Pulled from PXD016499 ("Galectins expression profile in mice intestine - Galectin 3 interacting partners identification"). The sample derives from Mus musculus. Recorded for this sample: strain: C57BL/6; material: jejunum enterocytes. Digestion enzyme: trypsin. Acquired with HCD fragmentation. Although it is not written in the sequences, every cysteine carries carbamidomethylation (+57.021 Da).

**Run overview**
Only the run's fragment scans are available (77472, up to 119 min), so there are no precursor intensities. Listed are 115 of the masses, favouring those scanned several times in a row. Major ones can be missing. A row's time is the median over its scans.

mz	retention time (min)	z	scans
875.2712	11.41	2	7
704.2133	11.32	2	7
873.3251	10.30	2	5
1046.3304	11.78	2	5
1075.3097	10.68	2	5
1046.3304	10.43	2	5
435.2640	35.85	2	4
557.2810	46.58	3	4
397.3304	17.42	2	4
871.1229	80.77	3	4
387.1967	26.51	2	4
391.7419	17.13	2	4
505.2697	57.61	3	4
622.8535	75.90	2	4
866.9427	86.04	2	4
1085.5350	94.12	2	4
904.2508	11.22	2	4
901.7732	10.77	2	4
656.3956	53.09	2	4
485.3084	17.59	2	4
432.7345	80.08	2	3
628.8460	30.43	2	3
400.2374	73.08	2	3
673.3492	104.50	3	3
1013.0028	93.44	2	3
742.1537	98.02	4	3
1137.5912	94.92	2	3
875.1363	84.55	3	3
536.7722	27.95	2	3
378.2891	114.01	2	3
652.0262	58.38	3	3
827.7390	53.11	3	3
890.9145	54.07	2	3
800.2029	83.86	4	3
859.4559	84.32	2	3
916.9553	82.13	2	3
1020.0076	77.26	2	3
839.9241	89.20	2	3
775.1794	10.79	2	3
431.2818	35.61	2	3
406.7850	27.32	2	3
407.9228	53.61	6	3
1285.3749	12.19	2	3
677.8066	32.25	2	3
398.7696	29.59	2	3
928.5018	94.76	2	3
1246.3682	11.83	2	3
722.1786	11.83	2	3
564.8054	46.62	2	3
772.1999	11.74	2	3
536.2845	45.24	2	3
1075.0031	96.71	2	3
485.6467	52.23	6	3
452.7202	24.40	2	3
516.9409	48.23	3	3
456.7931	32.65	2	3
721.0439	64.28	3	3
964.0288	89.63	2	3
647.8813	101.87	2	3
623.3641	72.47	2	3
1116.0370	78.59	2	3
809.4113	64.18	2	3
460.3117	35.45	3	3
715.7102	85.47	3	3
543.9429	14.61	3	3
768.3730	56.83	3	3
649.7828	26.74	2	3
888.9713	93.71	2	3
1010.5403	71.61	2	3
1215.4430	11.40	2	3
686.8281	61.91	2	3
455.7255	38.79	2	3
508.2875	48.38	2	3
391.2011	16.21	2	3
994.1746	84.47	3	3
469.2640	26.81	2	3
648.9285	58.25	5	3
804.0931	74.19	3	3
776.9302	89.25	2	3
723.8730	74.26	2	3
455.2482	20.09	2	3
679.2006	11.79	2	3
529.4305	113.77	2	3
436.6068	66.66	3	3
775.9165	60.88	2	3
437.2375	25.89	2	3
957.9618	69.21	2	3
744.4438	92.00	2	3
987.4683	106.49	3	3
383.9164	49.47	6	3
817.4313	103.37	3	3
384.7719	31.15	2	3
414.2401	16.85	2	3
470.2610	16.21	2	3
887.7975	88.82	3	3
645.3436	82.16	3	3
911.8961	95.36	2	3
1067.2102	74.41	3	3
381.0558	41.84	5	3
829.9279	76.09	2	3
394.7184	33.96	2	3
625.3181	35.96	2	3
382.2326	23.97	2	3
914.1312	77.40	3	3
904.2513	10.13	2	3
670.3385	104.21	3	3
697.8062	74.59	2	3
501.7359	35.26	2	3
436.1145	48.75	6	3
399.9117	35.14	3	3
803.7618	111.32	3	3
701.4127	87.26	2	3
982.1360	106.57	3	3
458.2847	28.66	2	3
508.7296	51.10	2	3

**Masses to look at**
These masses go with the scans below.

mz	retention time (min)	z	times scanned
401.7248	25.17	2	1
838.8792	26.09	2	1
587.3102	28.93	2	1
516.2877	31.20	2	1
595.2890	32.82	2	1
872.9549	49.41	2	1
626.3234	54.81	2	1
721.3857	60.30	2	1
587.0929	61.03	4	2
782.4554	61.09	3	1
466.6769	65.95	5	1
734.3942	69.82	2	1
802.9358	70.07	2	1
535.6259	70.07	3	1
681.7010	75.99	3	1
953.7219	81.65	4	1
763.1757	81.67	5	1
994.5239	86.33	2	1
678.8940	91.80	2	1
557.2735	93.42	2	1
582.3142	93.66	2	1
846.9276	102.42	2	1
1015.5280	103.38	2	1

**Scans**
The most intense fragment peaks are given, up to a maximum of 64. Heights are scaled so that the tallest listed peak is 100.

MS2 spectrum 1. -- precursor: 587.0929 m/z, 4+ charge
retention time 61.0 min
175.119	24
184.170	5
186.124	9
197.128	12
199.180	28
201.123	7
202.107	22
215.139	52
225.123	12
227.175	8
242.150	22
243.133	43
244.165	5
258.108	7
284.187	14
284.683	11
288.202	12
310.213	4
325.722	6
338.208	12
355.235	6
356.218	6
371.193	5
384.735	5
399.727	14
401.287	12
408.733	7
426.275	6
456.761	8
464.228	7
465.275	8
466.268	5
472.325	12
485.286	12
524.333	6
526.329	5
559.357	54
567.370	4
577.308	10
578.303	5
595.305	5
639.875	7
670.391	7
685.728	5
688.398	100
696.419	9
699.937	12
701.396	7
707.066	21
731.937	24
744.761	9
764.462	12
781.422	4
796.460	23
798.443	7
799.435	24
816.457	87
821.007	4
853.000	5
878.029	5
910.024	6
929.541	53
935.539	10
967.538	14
Best candidate: IIGKDNLEALQRPM[+15.9949]LLHLVR
How sure: 99%
Assignments: {"a(2)": 199.180, "y(12)^2+": 731.937, "y(1)": 175.119, "y(13)^2+": 796.460, "y(18)^3+": 707.066, "y(16)^2+": 967.538, "y(12)-CH4SO^2+": 699.937, "y(13)-CH4SO^2+": 764.462, "y(16)-CH4SO^2+": 935.539, "y(11)^2+": 696.419, "y(19)^3+": 744.761, "b(2)": 227.175, "y(10)^2+": 639.875, "y(4)": 524.333, "y(15)^2+": 910.024, "y(14)^2+": 853.000, "y(15)-CH4SO^2+": 878.029, "y(14)-CH4SO^2+": 821.007}

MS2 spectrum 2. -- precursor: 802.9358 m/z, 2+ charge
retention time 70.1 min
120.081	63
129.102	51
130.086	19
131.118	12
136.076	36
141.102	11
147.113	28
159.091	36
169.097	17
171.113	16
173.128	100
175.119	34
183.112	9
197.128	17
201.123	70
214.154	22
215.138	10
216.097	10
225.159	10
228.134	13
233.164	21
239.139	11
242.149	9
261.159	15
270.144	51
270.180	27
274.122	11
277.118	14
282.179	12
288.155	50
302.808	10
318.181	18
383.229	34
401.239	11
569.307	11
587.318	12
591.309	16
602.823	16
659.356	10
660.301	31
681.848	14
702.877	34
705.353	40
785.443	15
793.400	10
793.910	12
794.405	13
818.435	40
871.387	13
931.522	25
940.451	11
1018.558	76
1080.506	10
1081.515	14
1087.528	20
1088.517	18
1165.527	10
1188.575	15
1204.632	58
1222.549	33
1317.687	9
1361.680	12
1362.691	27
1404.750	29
Best candidate: TVSLWSLINSNKDK
How sure: 99%
Assignments: {"a(2)": 173.128, "y(9)": 1018.558, "b(2)": 201.123, "y(10)": 1204.632, "y(1)-H2O": 129.102, "b(3)-H2O": 270.144, "b(3)": 288.155, "y(6)": 705.353, "y(7)": 818.435, "Imm-W": 159.091, "b(4)-H2O": 383.229, "y(12)^2+": 702.877, "y(12)": 1404.750, "y(1)": 147.113, "y(8)": 931.522, "y(1)-NH3": 130.086, "y(5)": 591.309, "y(10)^2+": 602.823, "int. IN": 228.134, "b(5)": 587.318, "b(4)": 401.239, "b(5)-H2O": 569.307, "y(11)^2+": 659.356, "b(2)-H2O": 183.112}

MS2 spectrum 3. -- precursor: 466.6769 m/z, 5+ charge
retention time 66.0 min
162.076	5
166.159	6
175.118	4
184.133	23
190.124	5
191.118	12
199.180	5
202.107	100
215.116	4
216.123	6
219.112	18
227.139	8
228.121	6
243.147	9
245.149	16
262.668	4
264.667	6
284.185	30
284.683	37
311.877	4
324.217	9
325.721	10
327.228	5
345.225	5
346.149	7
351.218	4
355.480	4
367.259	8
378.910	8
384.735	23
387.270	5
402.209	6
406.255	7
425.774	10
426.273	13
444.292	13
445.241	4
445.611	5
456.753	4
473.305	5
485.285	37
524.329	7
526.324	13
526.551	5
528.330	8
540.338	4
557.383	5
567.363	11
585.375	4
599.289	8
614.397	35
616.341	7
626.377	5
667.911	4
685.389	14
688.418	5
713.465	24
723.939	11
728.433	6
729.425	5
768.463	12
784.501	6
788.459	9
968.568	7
Against scan 1, this peptide measures about 15.99 Da lighter. The peaks in common include scan 1's y(1) and y(4). Shifted by that mass, divided by the ion's charge: scan 1's y(11)^2+ to 688.418, y(12)^2+ to 723.939, y(13)^2+ to 788.459.
Best candidate: IIGKDNLEALQRPMLLHLVR
How sure: 90%
Assignments: {"y(12)^2+": 723.939, "y(13)^2+": 788.459, "y(4)": 524.329, "a(2)": 199.180, "y(3)": 387.270, "y(11)^2+": 688.418, "y(4)^2+": 262.668, "y(1)": 175.118}
Likely also present: FAVGIVIGR (2+), giving b(2) 219.112, y(3) 345.225, y(4) 444.292, y(6) 614.397, y(7) 713.465, y(8) 784.501

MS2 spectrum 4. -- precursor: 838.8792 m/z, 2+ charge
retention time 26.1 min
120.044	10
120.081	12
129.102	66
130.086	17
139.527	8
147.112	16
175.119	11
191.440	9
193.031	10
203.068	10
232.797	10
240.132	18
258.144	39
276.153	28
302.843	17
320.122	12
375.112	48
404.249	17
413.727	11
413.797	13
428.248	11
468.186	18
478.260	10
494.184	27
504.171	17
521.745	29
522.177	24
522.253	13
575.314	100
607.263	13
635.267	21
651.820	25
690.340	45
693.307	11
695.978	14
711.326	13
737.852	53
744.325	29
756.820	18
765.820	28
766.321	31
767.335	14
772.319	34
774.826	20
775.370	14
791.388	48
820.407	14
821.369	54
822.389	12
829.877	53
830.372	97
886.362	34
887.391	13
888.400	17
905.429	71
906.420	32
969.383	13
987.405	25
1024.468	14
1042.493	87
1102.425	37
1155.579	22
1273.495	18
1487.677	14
Best candidate: SDGDFLHNTN[+0.9840]GNKEK
How sure: 95%
Assignments: {"y(5)": 575.314, "prec-NH3^2+": 830.372, "y(9)": 1042.493, "y(8)": 905.429, "y(1)-H2O": 129.102, "y(13)^2+": 737.852, "prec-H2O^2+": 829.877, "y(7)": 791.388, "b(4)": 375.112, "y(6)": 690.340, "y(2)-H2O": 258.144, "b(10)": 1102.425, "b(7)": 772.319, "b(8)": 886.362, "b(14)^2+ isotope": 766.321, "y(9)^2+": 521.745, "a(7)": 744.325, "y(2)": 276.153, "b(14)^2+": 765.820, "a(5)": 494.184, "y(11)^2+": 651.820, "b(9)": 987.405, "b(5)": 522.177, "y(10)": 1155.579, "b(6)": 635.267, "b(14)-H2O^2+": 756.820, "b(12)": 1273.495, "b(5)-H2O": 504.171, "y(1)-NH3": 130.086, "y(3)": 404.249, "y(8)-NH3": 888.400, "y(1)": 147.112, "y(9)-H2O": 1024.468, "b(9)-H2O": 969.383, "int. GDF": 320.122, "Imm-F": 120.081, "b(2)": 203.068}

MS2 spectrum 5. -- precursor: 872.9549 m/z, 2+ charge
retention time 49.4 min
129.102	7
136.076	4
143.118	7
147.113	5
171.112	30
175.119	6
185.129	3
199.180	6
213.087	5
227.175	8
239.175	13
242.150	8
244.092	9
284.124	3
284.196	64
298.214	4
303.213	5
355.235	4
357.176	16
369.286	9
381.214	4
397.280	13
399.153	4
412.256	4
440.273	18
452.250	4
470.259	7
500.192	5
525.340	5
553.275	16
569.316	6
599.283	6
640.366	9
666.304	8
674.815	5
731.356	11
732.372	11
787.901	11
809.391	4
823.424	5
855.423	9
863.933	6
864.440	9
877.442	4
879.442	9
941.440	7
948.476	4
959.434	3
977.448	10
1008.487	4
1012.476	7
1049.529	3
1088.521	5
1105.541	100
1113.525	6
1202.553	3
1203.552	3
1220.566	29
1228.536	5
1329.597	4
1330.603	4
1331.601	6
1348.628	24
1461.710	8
Best candidate: VALLQDPEFYEHRK
How sure: 99%
Assignments: {"y(8)": 1105.541, "b(3)": 284.196, "b(2)": 171.112, "y(9)": 1220.566, "y(10)": 1348.628, "y(3)": 440.273, "y(8)^2+": 553.275, "int. LQD": 357.176, "b(4)": 397.280, "y(12)^2+": 787.901, "y(11)^2+": 731.356, "y(5)": 732.372, "a(4)": 369.286, "b(6)": 640.366, "y(6)": 879.442, "int. QD": 244.092, "prec-NH3^2+": 864.440, "int. LQ": 242.150, "y(10)-NH3^2+": 666.304, "y(11)": 1461.710, "int. LL": 227.175, "int. LLQD": 470.259, "a(2)": 143.118, "y(1)-H2O": 129.102, "int. LL-CO": 199.180, "y(10)-NH3": 1331.601, "y(4)": 569.316, "y(13)^2+": 823.424, "y(1)": 147.113, "int. DP": 213.087, "y(10)^2+": 674.815, "y(2)": 303.213, "b(5)": 525.340, "y(8)-NH3": 1088.521, "int. LLQ": 355.235, "Imm-Y": 136.076, "int. ALL": 298.214, "y(10)-H2O": 1330.603, "y(7)": 1008.487, "y(9)-NH3": 1203.552, "int. AL": 185.129, "y(9)-H2O": 1202.553}
Likely also present: ETADTDTADQVM[+15.9949]ASFK (2+), giving y(3) 381.214, y(4) 452.250, y(5) 599.283, y(8) 941.440, y(9) 1012.476, y(10) 1113.525, y(12) 1329.597

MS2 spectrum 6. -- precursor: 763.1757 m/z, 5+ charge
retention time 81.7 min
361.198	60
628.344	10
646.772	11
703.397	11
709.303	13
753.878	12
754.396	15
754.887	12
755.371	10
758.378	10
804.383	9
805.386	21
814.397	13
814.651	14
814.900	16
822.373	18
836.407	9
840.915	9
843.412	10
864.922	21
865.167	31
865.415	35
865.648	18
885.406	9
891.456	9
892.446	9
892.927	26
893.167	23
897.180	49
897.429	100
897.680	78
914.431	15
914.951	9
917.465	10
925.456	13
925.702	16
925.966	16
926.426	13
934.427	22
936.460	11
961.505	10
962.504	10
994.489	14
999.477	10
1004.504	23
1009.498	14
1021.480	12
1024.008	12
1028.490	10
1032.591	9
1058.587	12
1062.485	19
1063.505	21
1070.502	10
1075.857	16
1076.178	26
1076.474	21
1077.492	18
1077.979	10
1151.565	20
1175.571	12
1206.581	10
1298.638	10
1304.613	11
Best candidate: LLESDSRPQNLFSAEHGQEQLKELQETLDDWR
How sure: 90%
Assignments: {"y(2)": 361.198, "y(7)": 934.427, "y(6)": 805.386, "y(8)": 1062.485, "y(16)^2+": 994.489, "b(9)-NH3": 1009.498, "y(9)": 1175.571, "y(10)": 1304.613, "y(20)^2+": 1206.581, "b(24)^3+": 917.465}

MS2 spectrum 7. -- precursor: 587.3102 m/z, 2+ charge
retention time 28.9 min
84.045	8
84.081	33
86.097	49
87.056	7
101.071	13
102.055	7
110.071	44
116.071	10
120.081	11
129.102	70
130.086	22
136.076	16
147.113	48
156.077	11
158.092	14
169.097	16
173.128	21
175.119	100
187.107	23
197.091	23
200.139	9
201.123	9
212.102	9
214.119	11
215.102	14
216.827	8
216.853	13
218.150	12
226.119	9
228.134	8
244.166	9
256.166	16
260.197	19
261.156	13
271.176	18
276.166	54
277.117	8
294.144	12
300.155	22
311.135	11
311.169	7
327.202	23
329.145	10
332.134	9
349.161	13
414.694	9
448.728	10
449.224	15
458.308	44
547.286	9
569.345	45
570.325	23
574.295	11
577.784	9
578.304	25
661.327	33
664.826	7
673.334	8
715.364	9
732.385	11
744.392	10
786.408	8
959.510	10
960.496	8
Best candidate: [+42.0106]-TANLDKEVNK
How sure: 80%
Assignments: {"y(1)-H2O": 129.102, "Imm-L/I": 86.097, "y(1)": 147.113, "Imm-K-NH3": 84.081, "prec-H2O^2+": 578.304, "a(2)": 187.107, "b(2)-H2O": 197.091, "y(1)-NH3": 130.086, "b(2)": 215.102, "y(2)": 261.156, "b(3)-H2O": 311.135, "y(6)": 732.385, "a(1)": 116.071, "y(8)": 959.510, "b(3)": 329.145, "y(6)-NH3": 715.364, "Imm-E-H2O": 84.045, "Imm-E": 102.055, "Imm-N": 87.056}

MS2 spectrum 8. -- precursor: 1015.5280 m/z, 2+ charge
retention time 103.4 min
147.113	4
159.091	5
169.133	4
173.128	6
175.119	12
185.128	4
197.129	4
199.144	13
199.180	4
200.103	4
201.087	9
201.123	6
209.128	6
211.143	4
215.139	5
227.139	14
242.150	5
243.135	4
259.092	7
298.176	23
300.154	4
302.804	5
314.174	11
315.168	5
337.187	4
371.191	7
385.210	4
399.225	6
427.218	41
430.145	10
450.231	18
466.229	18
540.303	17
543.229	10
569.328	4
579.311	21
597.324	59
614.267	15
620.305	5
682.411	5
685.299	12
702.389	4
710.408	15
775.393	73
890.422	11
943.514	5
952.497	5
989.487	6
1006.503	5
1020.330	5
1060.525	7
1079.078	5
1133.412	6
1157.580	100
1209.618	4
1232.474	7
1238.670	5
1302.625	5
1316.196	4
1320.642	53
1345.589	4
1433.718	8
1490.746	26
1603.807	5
Best candidate: [+42.0106]-AIAELGIYPAVDPLDSTSR
How sure: 90%
Assignments: {"y(11)": 1157.580, "y(7)": 775.393, "b(6)": 597.324, "y(12)": 1320.642, "b(4)": 427.218, "y(14)": 1490.746, "b(3)": 298.176, "b(6)-H2O": 579.311, "y(4)": 450.231, "b(5)": 540.303, "b(7)": 710.408, "b(2)": 227.139, "a(2)": 199.144, "y(1)": 175.119, "y(8)": 890.422, "int. AE": 201.087, "y(13)": 1433.718, "int. AELG": 371.191, "y(10)": 1060.525, "b(2)-H2O": 209.128, "y(9)": 989.487, "a(4)": 399.225, "int. EL-CO": 215.139, "a(7)": 682.411, "y(12)-H2O": 1302.625, "int. IA": 185.128, "int. EL": 243.135, "int. ELG": 300.154, "a(6)": 569.328, "int. PL": 211.143}

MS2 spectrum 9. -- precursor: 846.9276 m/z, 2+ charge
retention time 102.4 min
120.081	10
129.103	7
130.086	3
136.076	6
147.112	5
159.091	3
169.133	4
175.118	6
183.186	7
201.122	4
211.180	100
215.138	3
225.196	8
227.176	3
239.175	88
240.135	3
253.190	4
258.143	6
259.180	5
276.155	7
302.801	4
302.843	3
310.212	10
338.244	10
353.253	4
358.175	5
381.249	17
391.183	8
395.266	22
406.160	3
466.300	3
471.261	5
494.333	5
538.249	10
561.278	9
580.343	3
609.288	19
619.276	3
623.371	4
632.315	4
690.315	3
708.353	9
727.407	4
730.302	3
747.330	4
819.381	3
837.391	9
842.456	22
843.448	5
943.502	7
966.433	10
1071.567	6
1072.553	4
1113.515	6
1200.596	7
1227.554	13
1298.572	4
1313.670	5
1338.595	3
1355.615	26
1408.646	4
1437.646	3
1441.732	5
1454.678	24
Best candidate: [+26.0157]-VLVGANFEEVAFDEK
How sure: 85%
Assignments: {"a(2)": 211.180, "b(2)": 239.175, "y(12)": 1355.615, "y(13)": 1454.678, "b(4)": 395.266, "y(5)": 609.288, "y(10)": 1227.554, "b(3)": 338.244, "y(8)": 966.433, "y(4)": 538.249, "Imm-F": 120.081, "y(6)": 708.353, "y(7)": 837.391, "y(3)": 391.183, "y(1)-H2O": 129.103, "y(2)": 276.155, "y(9)": 1113.515, "y(2)-H2O": 258.143, "y(1)": 147.112, "b(7)": 727.407, "y(11)": 1298.572, "y(1)-NH3": 130.086, "int. FEE": 406.160, "b(6)": 580.343, "y(12)-NH3": 1338.595, "y(13)-NH3": 1437.646, "b(5)": 466.300, "y(7)-H2O": 819.381}

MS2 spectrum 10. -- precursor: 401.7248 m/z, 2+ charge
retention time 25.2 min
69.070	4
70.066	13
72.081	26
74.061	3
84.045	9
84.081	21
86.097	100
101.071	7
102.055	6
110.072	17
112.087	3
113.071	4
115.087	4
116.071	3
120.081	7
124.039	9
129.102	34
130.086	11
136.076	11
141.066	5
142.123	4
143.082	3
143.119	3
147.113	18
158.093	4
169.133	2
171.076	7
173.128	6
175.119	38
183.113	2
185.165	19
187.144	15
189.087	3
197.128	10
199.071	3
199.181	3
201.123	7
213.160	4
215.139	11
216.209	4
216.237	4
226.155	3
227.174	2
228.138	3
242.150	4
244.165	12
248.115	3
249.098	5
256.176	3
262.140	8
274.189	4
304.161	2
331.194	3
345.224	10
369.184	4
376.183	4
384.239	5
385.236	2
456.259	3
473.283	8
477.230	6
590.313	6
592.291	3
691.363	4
Best candidate: ESIQAVR
How sure: 60%
Assignments: {"Imm-L/I": 86.097, "y(1)": 175.119, "Imm-V": 72.081, "y(3)": 345.224, "Imm-E-H2O": 84.045, "y(4)": 473.283, "Imm-Q": 101.071, "a(1)": 102.055, "y(2)": 274.189, "y(1)-NH3": 158.093, "y(2)-H2O": 256.176, "a(2)": 189.087, "Imm-R-NH3": 112.087, "b(2)-H2O": 199.071, "y(4)-NH3": 456.259}

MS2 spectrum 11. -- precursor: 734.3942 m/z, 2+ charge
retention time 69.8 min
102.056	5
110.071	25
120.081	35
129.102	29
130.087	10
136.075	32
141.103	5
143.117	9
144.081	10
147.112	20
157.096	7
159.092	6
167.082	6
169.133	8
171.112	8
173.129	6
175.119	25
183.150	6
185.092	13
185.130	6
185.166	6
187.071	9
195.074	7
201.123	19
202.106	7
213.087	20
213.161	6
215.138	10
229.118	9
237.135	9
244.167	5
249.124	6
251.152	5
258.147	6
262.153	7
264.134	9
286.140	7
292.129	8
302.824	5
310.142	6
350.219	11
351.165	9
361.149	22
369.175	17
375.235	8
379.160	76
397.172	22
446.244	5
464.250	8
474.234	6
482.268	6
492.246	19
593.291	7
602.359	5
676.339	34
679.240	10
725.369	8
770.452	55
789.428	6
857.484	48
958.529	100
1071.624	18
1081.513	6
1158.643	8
Best candidate: [+26.0157]-EGPSLTSPAQVLSR
How sure: 85%
Assignments: {"y(9)": 958.529, "b(4)-H2O": 379.160, "y(7)": 770.452, "y(8)": 857.484, "y(1)": 175.119, "b(4)": 397.172, "b(2)": 213.087, "b(5)-H2O": 492.246, "int. SL": 201.123, "y(10)": 1071.624, "a(4)": 369.175, "a(2)": 185.092, "int. LT": 215.138, "y(11)": 1158.643, "y(3)": 375.235, "b(3)-H2O": 292.129, "b(2)-H2O": 195.074, "b(6)-H2O": 593.291, "y(2)": 262.153, "int. TSP": 286.140, "int. SL-CO": 173.129, "int. VL-CO": 185.166, "b(3)": 310.142, "int. VL": 213.161, "y(5)": 602.359, "Imm-E": 102.056}

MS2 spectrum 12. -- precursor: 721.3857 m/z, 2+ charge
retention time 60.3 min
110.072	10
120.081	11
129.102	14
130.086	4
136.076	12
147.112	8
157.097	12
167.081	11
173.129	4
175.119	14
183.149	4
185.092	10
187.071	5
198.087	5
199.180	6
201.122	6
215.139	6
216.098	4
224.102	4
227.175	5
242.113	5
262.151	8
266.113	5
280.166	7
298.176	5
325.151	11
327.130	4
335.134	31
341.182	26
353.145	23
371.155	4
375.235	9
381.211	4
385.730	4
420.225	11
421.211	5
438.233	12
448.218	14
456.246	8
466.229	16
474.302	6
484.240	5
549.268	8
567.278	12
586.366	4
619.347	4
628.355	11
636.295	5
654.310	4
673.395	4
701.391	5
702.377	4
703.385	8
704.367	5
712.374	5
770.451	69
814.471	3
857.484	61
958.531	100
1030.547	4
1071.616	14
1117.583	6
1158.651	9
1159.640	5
Relative to scan 11, this peptide measures about 26.02 Da lighter. Shared peaks include scan 11's y(1), y(2), y(3), y(7), y(8), y(9), y(10) and y(11). Shifted by that mass: scan 11's b(2) to 187.071, b(4) to 371.155.
Best candidate: EGPSLTSPAQVLSR
How sure: 99%
Assignments: {"y(9)": 958.531, "y(7)": 770.451, "y(8)": 857.484, "b(4)-H2O": 353.145, "b(5)-H2O": 466.229, "y(1)": 175.119, "y(10)": 1071.616, "int. PS-CO": 157.097, "b(6)-H2O": 567.278, "y(12)^2+": 628.355, "int. PS-H2O": 167.081, "int. PS": 185.092, "y(11)": 1158.651, "y(3)": 375.235, "y(2)": 262.151, "a(5)": 456.246, "int. PSL-H2O": 280.166, "int. SL": 201.122, "y(4)": 474.302, "int. LT": 215.139, "b(3)-H2O": 266.113, "b(5)": 484.240, "int. GPS": 242.113, "int. PSL": 298.176, "prec-H2O^2+": 712.374, "b(2)": 187.071, "y(7)^2+": 385.730, "int. GPS-H2O": 224.102, "b(4)": 371.155, "b(7)-H2O": 654.310, "int. SL-CO": 173.129, "y(6)": 673.395, "y(12)-H2O^2+": 619.347}

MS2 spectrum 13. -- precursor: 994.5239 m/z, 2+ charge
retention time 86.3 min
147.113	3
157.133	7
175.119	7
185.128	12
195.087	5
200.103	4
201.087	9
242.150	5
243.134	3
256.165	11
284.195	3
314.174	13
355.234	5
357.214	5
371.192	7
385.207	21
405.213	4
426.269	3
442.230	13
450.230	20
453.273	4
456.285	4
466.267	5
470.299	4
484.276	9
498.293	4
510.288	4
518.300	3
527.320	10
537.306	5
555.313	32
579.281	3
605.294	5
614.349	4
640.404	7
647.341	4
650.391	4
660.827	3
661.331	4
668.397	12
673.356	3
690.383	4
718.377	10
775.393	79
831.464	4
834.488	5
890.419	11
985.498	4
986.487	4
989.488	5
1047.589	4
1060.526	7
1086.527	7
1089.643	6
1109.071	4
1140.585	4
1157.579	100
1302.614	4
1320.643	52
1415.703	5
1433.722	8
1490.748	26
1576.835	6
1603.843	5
Against scan 8, the neutral mass is about 42.01 Da lighter. The peaks in common include scan 8's y(7), y(8), y(9), y(10), y(11), y(12), y(13) and y(14). Moved by the same mass: that scan's b(2) to 185.128, b(3) to 256.165, b(4) to 385.207, b(5) to 498.293, b(6) to 555.313.
Best candidate: AIAELGIYPAVDPLDSTSR
How sure: 99%
Assignments: {"y(11)": 1157.579, "y(7)": 775.393, "y(12)": 1320.643, "b(6)": 555.313, "y(14)": 1490.748, "b(4)": 385.207, "y(4)": 450.230, "b(7)": 668.397, "b(2)": 185.128, "b(3)": 256.165, "y(8)": 890.419, "a(6)": 527.320, "int. AE": 201.087, "y(13)": 1433.722, "a(2)": 157.133, "int. AELG": 371.192, "y(1)": 175.119, "a(7)": 640.404, "y(10)": 1060.526, "y(15)": 1603.843, "y(9)": 989.488, "b(6)-H2O": 537.306, "a(4)": 357.214, "y(13)-H2O": 1415.703, "b(8)": 831.464, "a(5)": 470.299, "b(5)": 498.293, "b(7)-H2O": 650.391, "y(12)^2+ isotope": 661.331, "int. LGI": 284.195, "y(12)^2+": 660.827, "int. EL": 243.134}

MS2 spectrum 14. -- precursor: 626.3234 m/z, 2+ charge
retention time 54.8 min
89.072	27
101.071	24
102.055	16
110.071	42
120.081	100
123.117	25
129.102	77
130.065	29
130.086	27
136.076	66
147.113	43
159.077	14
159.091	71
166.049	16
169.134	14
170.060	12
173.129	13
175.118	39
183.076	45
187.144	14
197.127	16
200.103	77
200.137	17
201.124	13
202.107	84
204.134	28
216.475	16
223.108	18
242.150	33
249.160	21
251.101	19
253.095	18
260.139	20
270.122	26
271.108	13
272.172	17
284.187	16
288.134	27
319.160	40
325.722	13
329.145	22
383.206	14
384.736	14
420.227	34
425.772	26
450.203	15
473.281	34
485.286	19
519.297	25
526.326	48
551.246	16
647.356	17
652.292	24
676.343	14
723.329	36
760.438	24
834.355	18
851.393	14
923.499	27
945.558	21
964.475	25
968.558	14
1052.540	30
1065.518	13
Best candidate: AQEYLQVCLK
How sure: 99%
Assignments: {"b(2)": 200.103, "y(1)-H2O": 129.102, "Imm-Y": 136.076, "b(2)-NH3": 183.076, "y(1)": 147.113, "y(3)": 420.227, "y(8)": 1052.540, "y(1)-NH3": 130.086, "y(7)": 923.499, "y(4)": 519.297, "y(6)": 760.438, "Imm-Q": 101.071, "b(3)": 329.145, "y(5)": 647.356, "Imm-E": 102.055}

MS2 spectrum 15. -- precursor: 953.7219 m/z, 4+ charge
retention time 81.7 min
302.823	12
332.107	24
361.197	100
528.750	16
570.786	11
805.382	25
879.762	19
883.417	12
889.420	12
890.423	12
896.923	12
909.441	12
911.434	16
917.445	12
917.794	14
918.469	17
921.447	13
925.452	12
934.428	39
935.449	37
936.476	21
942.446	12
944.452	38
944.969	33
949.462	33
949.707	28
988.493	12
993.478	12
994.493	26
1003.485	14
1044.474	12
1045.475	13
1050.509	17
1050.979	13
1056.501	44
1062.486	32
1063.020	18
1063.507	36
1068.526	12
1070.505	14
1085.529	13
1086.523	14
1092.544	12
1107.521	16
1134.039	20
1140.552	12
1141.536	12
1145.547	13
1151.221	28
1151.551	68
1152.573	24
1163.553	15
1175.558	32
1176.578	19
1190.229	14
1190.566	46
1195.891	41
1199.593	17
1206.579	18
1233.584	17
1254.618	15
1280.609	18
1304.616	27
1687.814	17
The same neutral mass as scan 6, at another charge and at about the same time. Recurring here: scan 6's y(2), y(6), y(7), y(8), y(9), y(10), y(16)^2+ and y(20)^2+.
Best candidate: LLESDSRPQNLFSAEHGQEQLKELQETLDDWR
How sure: 99%
Assignments: {"y(2)": 361.197, "b(30)^3+ isotope": 1151.551, "b(21)^2+": 1190.566, "y(26)^3+": 1056.501, "y(30)^3+": 1195.891, "y(7)": 934.428, "prec-NH3^4+": 949.462, "y(8)": 1062.486, "y(9)": 1175.558, "prec-NH3^4+ isotope": 949.707, "b(30)^3+": 1151.221, "y(10)": 1304.616, "y(16)^2+": 994.493, "y(6)": 805.382, "int. ESD": 332.107, "b(20)^2+": 1134.039, "b(23)^3+": 879.762, "y(20)^2+": 1206.579, "y(17)^2+": 1063.020, "y(31)^3+": 1233.584, "b(15)": 1687.814, "b(22)^2+": 1254.618, "y(27)^3+": 1085.529, "y(8)-NH3": 1045.475, "y(8)-H2O": 1044.474, "b(24)^3+": 917.445, "b(10)": 1140.552, "b(10)^2+": 570.786}

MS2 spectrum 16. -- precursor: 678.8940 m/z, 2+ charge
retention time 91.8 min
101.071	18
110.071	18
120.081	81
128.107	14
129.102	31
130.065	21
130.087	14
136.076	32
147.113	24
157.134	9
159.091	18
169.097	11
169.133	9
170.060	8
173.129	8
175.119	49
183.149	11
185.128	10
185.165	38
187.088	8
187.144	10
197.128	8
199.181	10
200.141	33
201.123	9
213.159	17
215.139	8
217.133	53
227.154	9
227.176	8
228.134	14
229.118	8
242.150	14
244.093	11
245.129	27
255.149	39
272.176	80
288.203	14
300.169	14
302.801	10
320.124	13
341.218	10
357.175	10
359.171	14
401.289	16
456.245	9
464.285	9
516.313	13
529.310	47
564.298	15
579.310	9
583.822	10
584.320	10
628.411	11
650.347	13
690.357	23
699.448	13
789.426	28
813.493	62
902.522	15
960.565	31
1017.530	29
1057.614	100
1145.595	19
Best candidate: WLPFNANILLR
How sure: 99%
Assignments: {"y(9)": 1057.614, "Imm-F": 120.081, "a(2)": 272.176, "y(7)": 813.493, "y(1)": 175.119, "y(9)^2+": 529.310, "y(8)": 960.565, "Imm-W": 159.091, "y(3)": 401.289, "b(2)": 300.169, "y(2)": 288.203, "int. PFN": 359.171, "y(6)": 699.448, "y(5)": 628.411, "int. NIL": 341.218}

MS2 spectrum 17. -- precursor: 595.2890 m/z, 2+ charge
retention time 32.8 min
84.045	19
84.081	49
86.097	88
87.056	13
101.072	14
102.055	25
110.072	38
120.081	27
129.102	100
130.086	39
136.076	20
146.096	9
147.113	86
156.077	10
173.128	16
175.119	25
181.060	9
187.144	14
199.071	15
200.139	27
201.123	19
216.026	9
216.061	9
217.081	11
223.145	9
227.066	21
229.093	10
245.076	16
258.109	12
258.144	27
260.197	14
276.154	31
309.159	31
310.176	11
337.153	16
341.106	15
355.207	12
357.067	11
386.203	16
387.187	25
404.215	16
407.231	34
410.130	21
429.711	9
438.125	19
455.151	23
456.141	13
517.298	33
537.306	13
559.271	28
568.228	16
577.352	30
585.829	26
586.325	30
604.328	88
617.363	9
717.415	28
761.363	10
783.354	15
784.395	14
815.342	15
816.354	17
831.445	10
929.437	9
Best candidate: EDNNLSLQEK
How sure: 99%
Assignments: {"y(1)-H2O": 129.102, "y(5)": 604.328, "Imm-L/I": 86.097, "y(1)": 147.113, "Imm-K-NH3": 84.081, "y(1)-NH3": 130.086, "y(7)-H2O^2+": 407.231, "y(4)": 517.298, "y(2)": 276.154, "y(5)-H2O": 586.325, "y(6)": 717.415, "y(2)-H2O": 258.144, "a(1)": 102.055, "y(3)-NH3": 387.187, "b(4)-H2O": 455.151, "b(2)-H2O": 227.066, "Imm-E-H2O": 84.045, "int. LS": 201.123, "int. LS-CO": 173.128, "b(2)": 245.076, "y(3)": 404.215, "y(3)-H2O": 386.203, "b(5)-H2O": 568.228, "b(3)-H2O": 341.106, "Imm-Q": 101.072, "b(4)-NH3": 456.141, "Imm-N": 87.056, "int. QE": 258.109, "a(2)": 217.081, "y(7)": 831.445, "int. NN": 229.093}

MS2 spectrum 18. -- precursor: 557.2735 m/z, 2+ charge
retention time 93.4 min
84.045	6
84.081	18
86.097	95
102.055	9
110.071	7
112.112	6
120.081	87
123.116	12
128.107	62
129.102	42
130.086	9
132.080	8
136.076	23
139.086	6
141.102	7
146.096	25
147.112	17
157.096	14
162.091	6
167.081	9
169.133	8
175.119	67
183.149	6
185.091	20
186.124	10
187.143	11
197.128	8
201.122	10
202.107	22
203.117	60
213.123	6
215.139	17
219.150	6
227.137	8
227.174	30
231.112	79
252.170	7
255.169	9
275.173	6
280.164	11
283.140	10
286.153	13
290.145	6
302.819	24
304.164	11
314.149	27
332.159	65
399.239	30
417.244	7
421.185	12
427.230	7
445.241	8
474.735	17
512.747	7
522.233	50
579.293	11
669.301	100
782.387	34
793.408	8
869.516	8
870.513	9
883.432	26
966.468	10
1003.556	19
Best candidate: [+26.0157]-FGTLFTMDR
How sure: 55%
Assignments: {"y(5)": 669.301, "Imm-L/I": 86.097, "Imm-F": 120.081, "b(2)": 231.112, "y(1)": 175.119, "b(3)": 332.159, "a(2)": 203.117, "y(4)": 522.233, "y(6)": 782.387, "b(3)-H2O": 314.149, "y(7)": 883.432, "a(1)": 146.096, "int. TL": 215.139, "y(3)": 421.185, "int. TL-CO": 187.143, "a(3)": 304.164, "b(4)": 445.241, "int. TL-H2O": 197.128, "b(4)-H2O": 427.230, "y(2)": 290.145}

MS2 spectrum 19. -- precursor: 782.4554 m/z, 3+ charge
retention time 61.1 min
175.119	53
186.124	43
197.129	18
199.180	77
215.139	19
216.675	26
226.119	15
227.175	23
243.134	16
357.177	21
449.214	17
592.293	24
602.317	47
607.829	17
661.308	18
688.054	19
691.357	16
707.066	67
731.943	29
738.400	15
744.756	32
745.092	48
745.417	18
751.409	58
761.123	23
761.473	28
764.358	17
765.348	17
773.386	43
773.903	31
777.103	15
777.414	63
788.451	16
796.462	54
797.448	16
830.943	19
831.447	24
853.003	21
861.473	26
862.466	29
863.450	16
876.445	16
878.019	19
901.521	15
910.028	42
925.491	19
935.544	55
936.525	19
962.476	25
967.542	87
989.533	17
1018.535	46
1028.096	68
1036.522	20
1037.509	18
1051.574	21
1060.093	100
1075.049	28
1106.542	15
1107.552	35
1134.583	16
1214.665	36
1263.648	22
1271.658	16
Same neutral mass as scan 1, at another charge and at about the same time. The peaks in common include scan 1's b(2), y(1), y(12)^2+, y(13)^2+, y(14)^2+, y(15)^2+, y(16)^2+ and y(18)^3+.
Best candidate: IIGKDNLEALQRPM[+15.9949]LLHLVR
How sure: 90%
Assignments: {"y(18)^2+": 1060.093, "y(16)^2+": 967.542, "a(2)": 199.180, "y(18)-CH4SO^2+": 1028.096, "y(18)^3+": 707.066, "y(16)-CH4SO^2+": 935.544, "y(13)^2+": 796.462, "y(1)": 175.119, "y(15)^2+": 910.028, "y(12)^2+": 731.943, "b(2)": 227.175, "prec-CH4SO^3+": 761.123, "y(18)-NH3^2+": 1051.574, "y(14)^2+": 853.003, "int. NLE": 357.177, "b(9)-H2O": 936.525, "y(15)-NH3^2+": 901.521}

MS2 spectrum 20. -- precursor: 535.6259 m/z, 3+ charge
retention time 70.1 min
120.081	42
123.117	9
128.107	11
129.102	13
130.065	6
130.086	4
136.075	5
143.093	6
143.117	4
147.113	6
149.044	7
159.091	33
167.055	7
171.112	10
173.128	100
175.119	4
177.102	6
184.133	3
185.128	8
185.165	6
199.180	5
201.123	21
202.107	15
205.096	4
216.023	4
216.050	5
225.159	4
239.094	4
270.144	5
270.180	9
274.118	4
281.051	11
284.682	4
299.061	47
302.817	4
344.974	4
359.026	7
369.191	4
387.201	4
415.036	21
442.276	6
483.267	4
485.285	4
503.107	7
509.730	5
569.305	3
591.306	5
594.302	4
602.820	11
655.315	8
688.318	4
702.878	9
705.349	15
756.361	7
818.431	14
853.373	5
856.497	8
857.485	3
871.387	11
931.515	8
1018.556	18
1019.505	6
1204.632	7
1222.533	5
The same neutral mass as scan 2, in a different charge state and at about the same time. Shared peaks include that scan's y(5), y(6), y(7), y(8), y(9), y(10), y(10)^2+ and y(12)^2+.
Best candidate: TVSLWSLINSNKDK
How sure: 99%
Assignments: {"a(2)": 173.128, "Imm-W": 159.091, "b(2)": 201.123, "y(9)": 1018.556, "y(6)": 705.349, "y(7)": 818.431, "y(1)-H2O": 129.102, "y(10)^2+": 602.820, "y(12)^2+": 702.878, "y(8)": 931.515, "y(10)": 1204.632, "y(1)": 147.113, "y(5)": 591.306, "b(3)-H2O": 270.144, "int. SLW": 387.201, "int. SLW-H2O": 369.191, "y(1)-NH3": 130.086, "y(6)-NH3": 688.318, "y(10)-NH3^2+": 594.302, "int. WS": 274.118, "b(5)-H2O": 569.305}

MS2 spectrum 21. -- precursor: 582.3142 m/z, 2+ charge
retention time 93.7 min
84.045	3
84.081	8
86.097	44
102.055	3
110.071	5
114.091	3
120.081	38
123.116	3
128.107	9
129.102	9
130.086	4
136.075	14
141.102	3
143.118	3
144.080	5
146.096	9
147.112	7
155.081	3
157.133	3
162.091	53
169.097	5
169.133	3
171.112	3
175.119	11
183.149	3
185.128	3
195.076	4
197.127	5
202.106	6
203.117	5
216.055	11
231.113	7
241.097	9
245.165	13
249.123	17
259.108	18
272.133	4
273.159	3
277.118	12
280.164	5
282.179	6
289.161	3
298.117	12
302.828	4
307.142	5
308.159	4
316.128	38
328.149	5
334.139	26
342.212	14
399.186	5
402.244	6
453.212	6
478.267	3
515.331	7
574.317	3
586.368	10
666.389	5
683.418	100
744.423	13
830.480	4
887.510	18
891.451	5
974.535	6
Best candidate: [+42.0106]-FSGFPALINR
How sure: 85%
Assignments: {"y(6)": 683.418, "a(1)": 162.091, "Imm-L/I": 86.097, "Imm-F": 120.081, "b(3)-H2O": 316.128, "b(3)": 334.139, "y(8)": 887.510, "b(2)-H2O": 259.108, "a(2)": 249.123, "y(6)^2+": 342.212, "b(2)": 277.118, "y(1)": 175.119, "y(5)": 586.368, "y(4)": 515.331, "int. PAL": 282.179, "y(9)": 974.535, "y(3)": 402.244, "y(6)-NH3": 666.389, "int. PA": 169.097, "y(2)-NH3": 272.133, "y(7)": 830.480, "y(2)": 289.161, "int. AL-CO": 157.133, "int. AL": 185.128, "int. PA-CO": 141.102}

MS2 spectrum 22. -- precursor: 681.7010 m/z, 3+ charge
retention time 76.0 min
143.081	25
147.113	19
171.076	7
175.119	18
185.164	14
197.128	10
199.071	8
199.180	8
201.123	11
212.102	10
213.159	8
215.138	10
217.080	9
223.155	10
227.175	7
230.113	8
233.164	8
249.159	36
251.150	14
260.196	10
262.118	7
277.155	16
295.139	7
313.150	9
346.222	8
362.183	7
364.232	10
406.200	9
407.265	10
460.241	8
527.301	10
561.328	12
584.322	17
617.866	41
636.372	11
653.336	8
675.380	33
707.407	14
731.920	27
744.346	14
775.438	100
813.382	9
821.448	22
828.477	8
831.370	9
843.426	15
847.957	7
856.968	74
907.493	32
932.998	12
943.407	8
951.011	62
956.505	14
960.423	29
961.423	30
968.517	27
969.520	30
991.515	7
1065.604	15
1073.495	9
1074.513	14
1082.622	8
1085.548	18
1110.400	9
Best candidate: AASTYSLDILYSGSGILRR
How sure: 99%
Assignments: {"y(14)^2+": 775.438, "y(15)^2+": 856.968, "y(17)^2+": 951.011, "y(11)^2+": 617.866, "int. LY-CO": 249.159, "y(12)^2+": 675.380, "y(16)^2+": 907.493, "y(13)^2+": 731.920, "b(2)": 143.081, "y(1)": 175.119, "int. LY": 277.155, "y(10)^2+": 561.328, "int. SL": 201.123, "b(3)-H2O": 212.102, "b(4)-H2O": 313.150, "int. IL-CO": 199.180, "b(3)": 230.113, "y(15)-H2O^2+": 847.957, "int. IL": 227.175}
Likely also present: HILYGCSEIFNATQFIK (3+), giving y(1) 147.113, b(2) 251.150, y(2) 260.196, b(3) 364.232, y(3) 407.265, b(4) 527.301, b(5) 584.322, y(5) 636.372, y(6) 707.407, b(6) 744.346, y(7) 821.448, b(8) 960.423, y(8) 968.517

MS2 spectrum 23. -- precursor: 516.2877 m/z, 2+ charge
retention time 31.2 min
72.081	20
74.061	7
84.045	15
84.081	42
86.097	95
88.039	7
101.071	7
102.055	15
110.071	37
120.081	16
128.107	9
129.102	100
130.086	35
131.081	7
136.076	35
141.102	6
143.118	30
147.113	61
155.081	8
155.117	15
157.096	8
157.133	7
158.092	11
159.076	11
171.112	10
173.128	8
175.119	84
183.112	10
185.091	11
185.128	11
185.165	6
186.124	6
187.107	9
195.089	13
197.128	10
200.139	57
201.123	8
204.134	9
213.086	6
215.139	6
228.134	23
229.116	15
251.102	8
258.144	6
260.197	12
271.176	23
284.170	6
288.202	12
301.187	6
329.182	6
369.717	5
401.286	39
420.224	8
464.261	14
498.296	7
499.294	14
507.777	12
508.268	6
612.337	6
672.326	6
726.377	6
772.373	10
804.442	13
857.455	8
Best candidate: NIIRDCLK
How sure: 98%
Assignments: {"y(1)-H2O": 129.102, "Imm-L/I": 86.097, "y(1)": 147.113, "a(2)": 200.139, "Imm-K-NH3": 84.081, "y(1)-NH3": 130.086, "b(2)": 228.134, "y(6)": 804.442, "y(2)": 260.197, "prec-NH3^2+": 507.777, "b(6)": 772.373, "y(3)": 420.224, "Imm-D": 88.039, "b(5)": 612.337}

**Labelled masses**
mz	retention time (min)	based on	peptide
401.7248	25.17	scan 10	ESIQAVR (uncertain)
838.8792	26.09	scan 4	SDGDFLHNTN[+0.9840]GNKEK
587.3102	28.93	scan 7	[+42.0106]-TANLDKEVNK (uncertain)
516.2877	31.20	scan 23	NIIRDCLK
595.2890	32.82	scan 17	EDNNLSLQEK
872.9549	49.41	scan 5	VALLQDPEFYEHRK
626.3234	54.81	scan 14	AQEYLQVCLK
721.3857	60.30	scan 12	EGPSLTSPAQVLSR
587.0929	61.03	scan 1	IIGKDNLEALQRPM[+15.9949]LLHLVR
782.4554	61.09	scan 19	IIGKDNLEALQRPM[+15.9949]LLHLVR
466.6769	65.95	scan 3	IIGKDNLEALQRPMLLHLVR
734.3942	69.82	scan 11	[+26.0157]-EGPSLTSPAQVLSR
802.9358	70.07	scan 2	TVSLWSLINSNKDK
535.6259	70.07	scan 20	TVSLWSLINSNKDK
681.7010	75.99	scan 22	AASTYSLDILYSGSGILRR
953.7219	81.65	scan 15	LLESDSRPQNLFSAEHGQEQLKELQETLDDWR
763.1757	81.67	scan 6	LLESDSRPQNLFSAEHGQEQLKELQETLDDWR
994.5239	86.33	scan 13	AIAELGIYPAVDPLDSTSR
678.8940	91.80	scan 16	WLPFNANILLR
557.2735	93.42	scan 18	[+26.0157]-FGTLFTMDR (uncertain)
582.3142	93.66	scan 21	[+42.0106]-FSGFPALINR
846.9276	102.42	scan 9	[+26.0157]-VLVGANFEEVAFDEK
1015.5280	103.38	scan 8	[+42.0106]-AIAELGIYPAVDPLDSTSR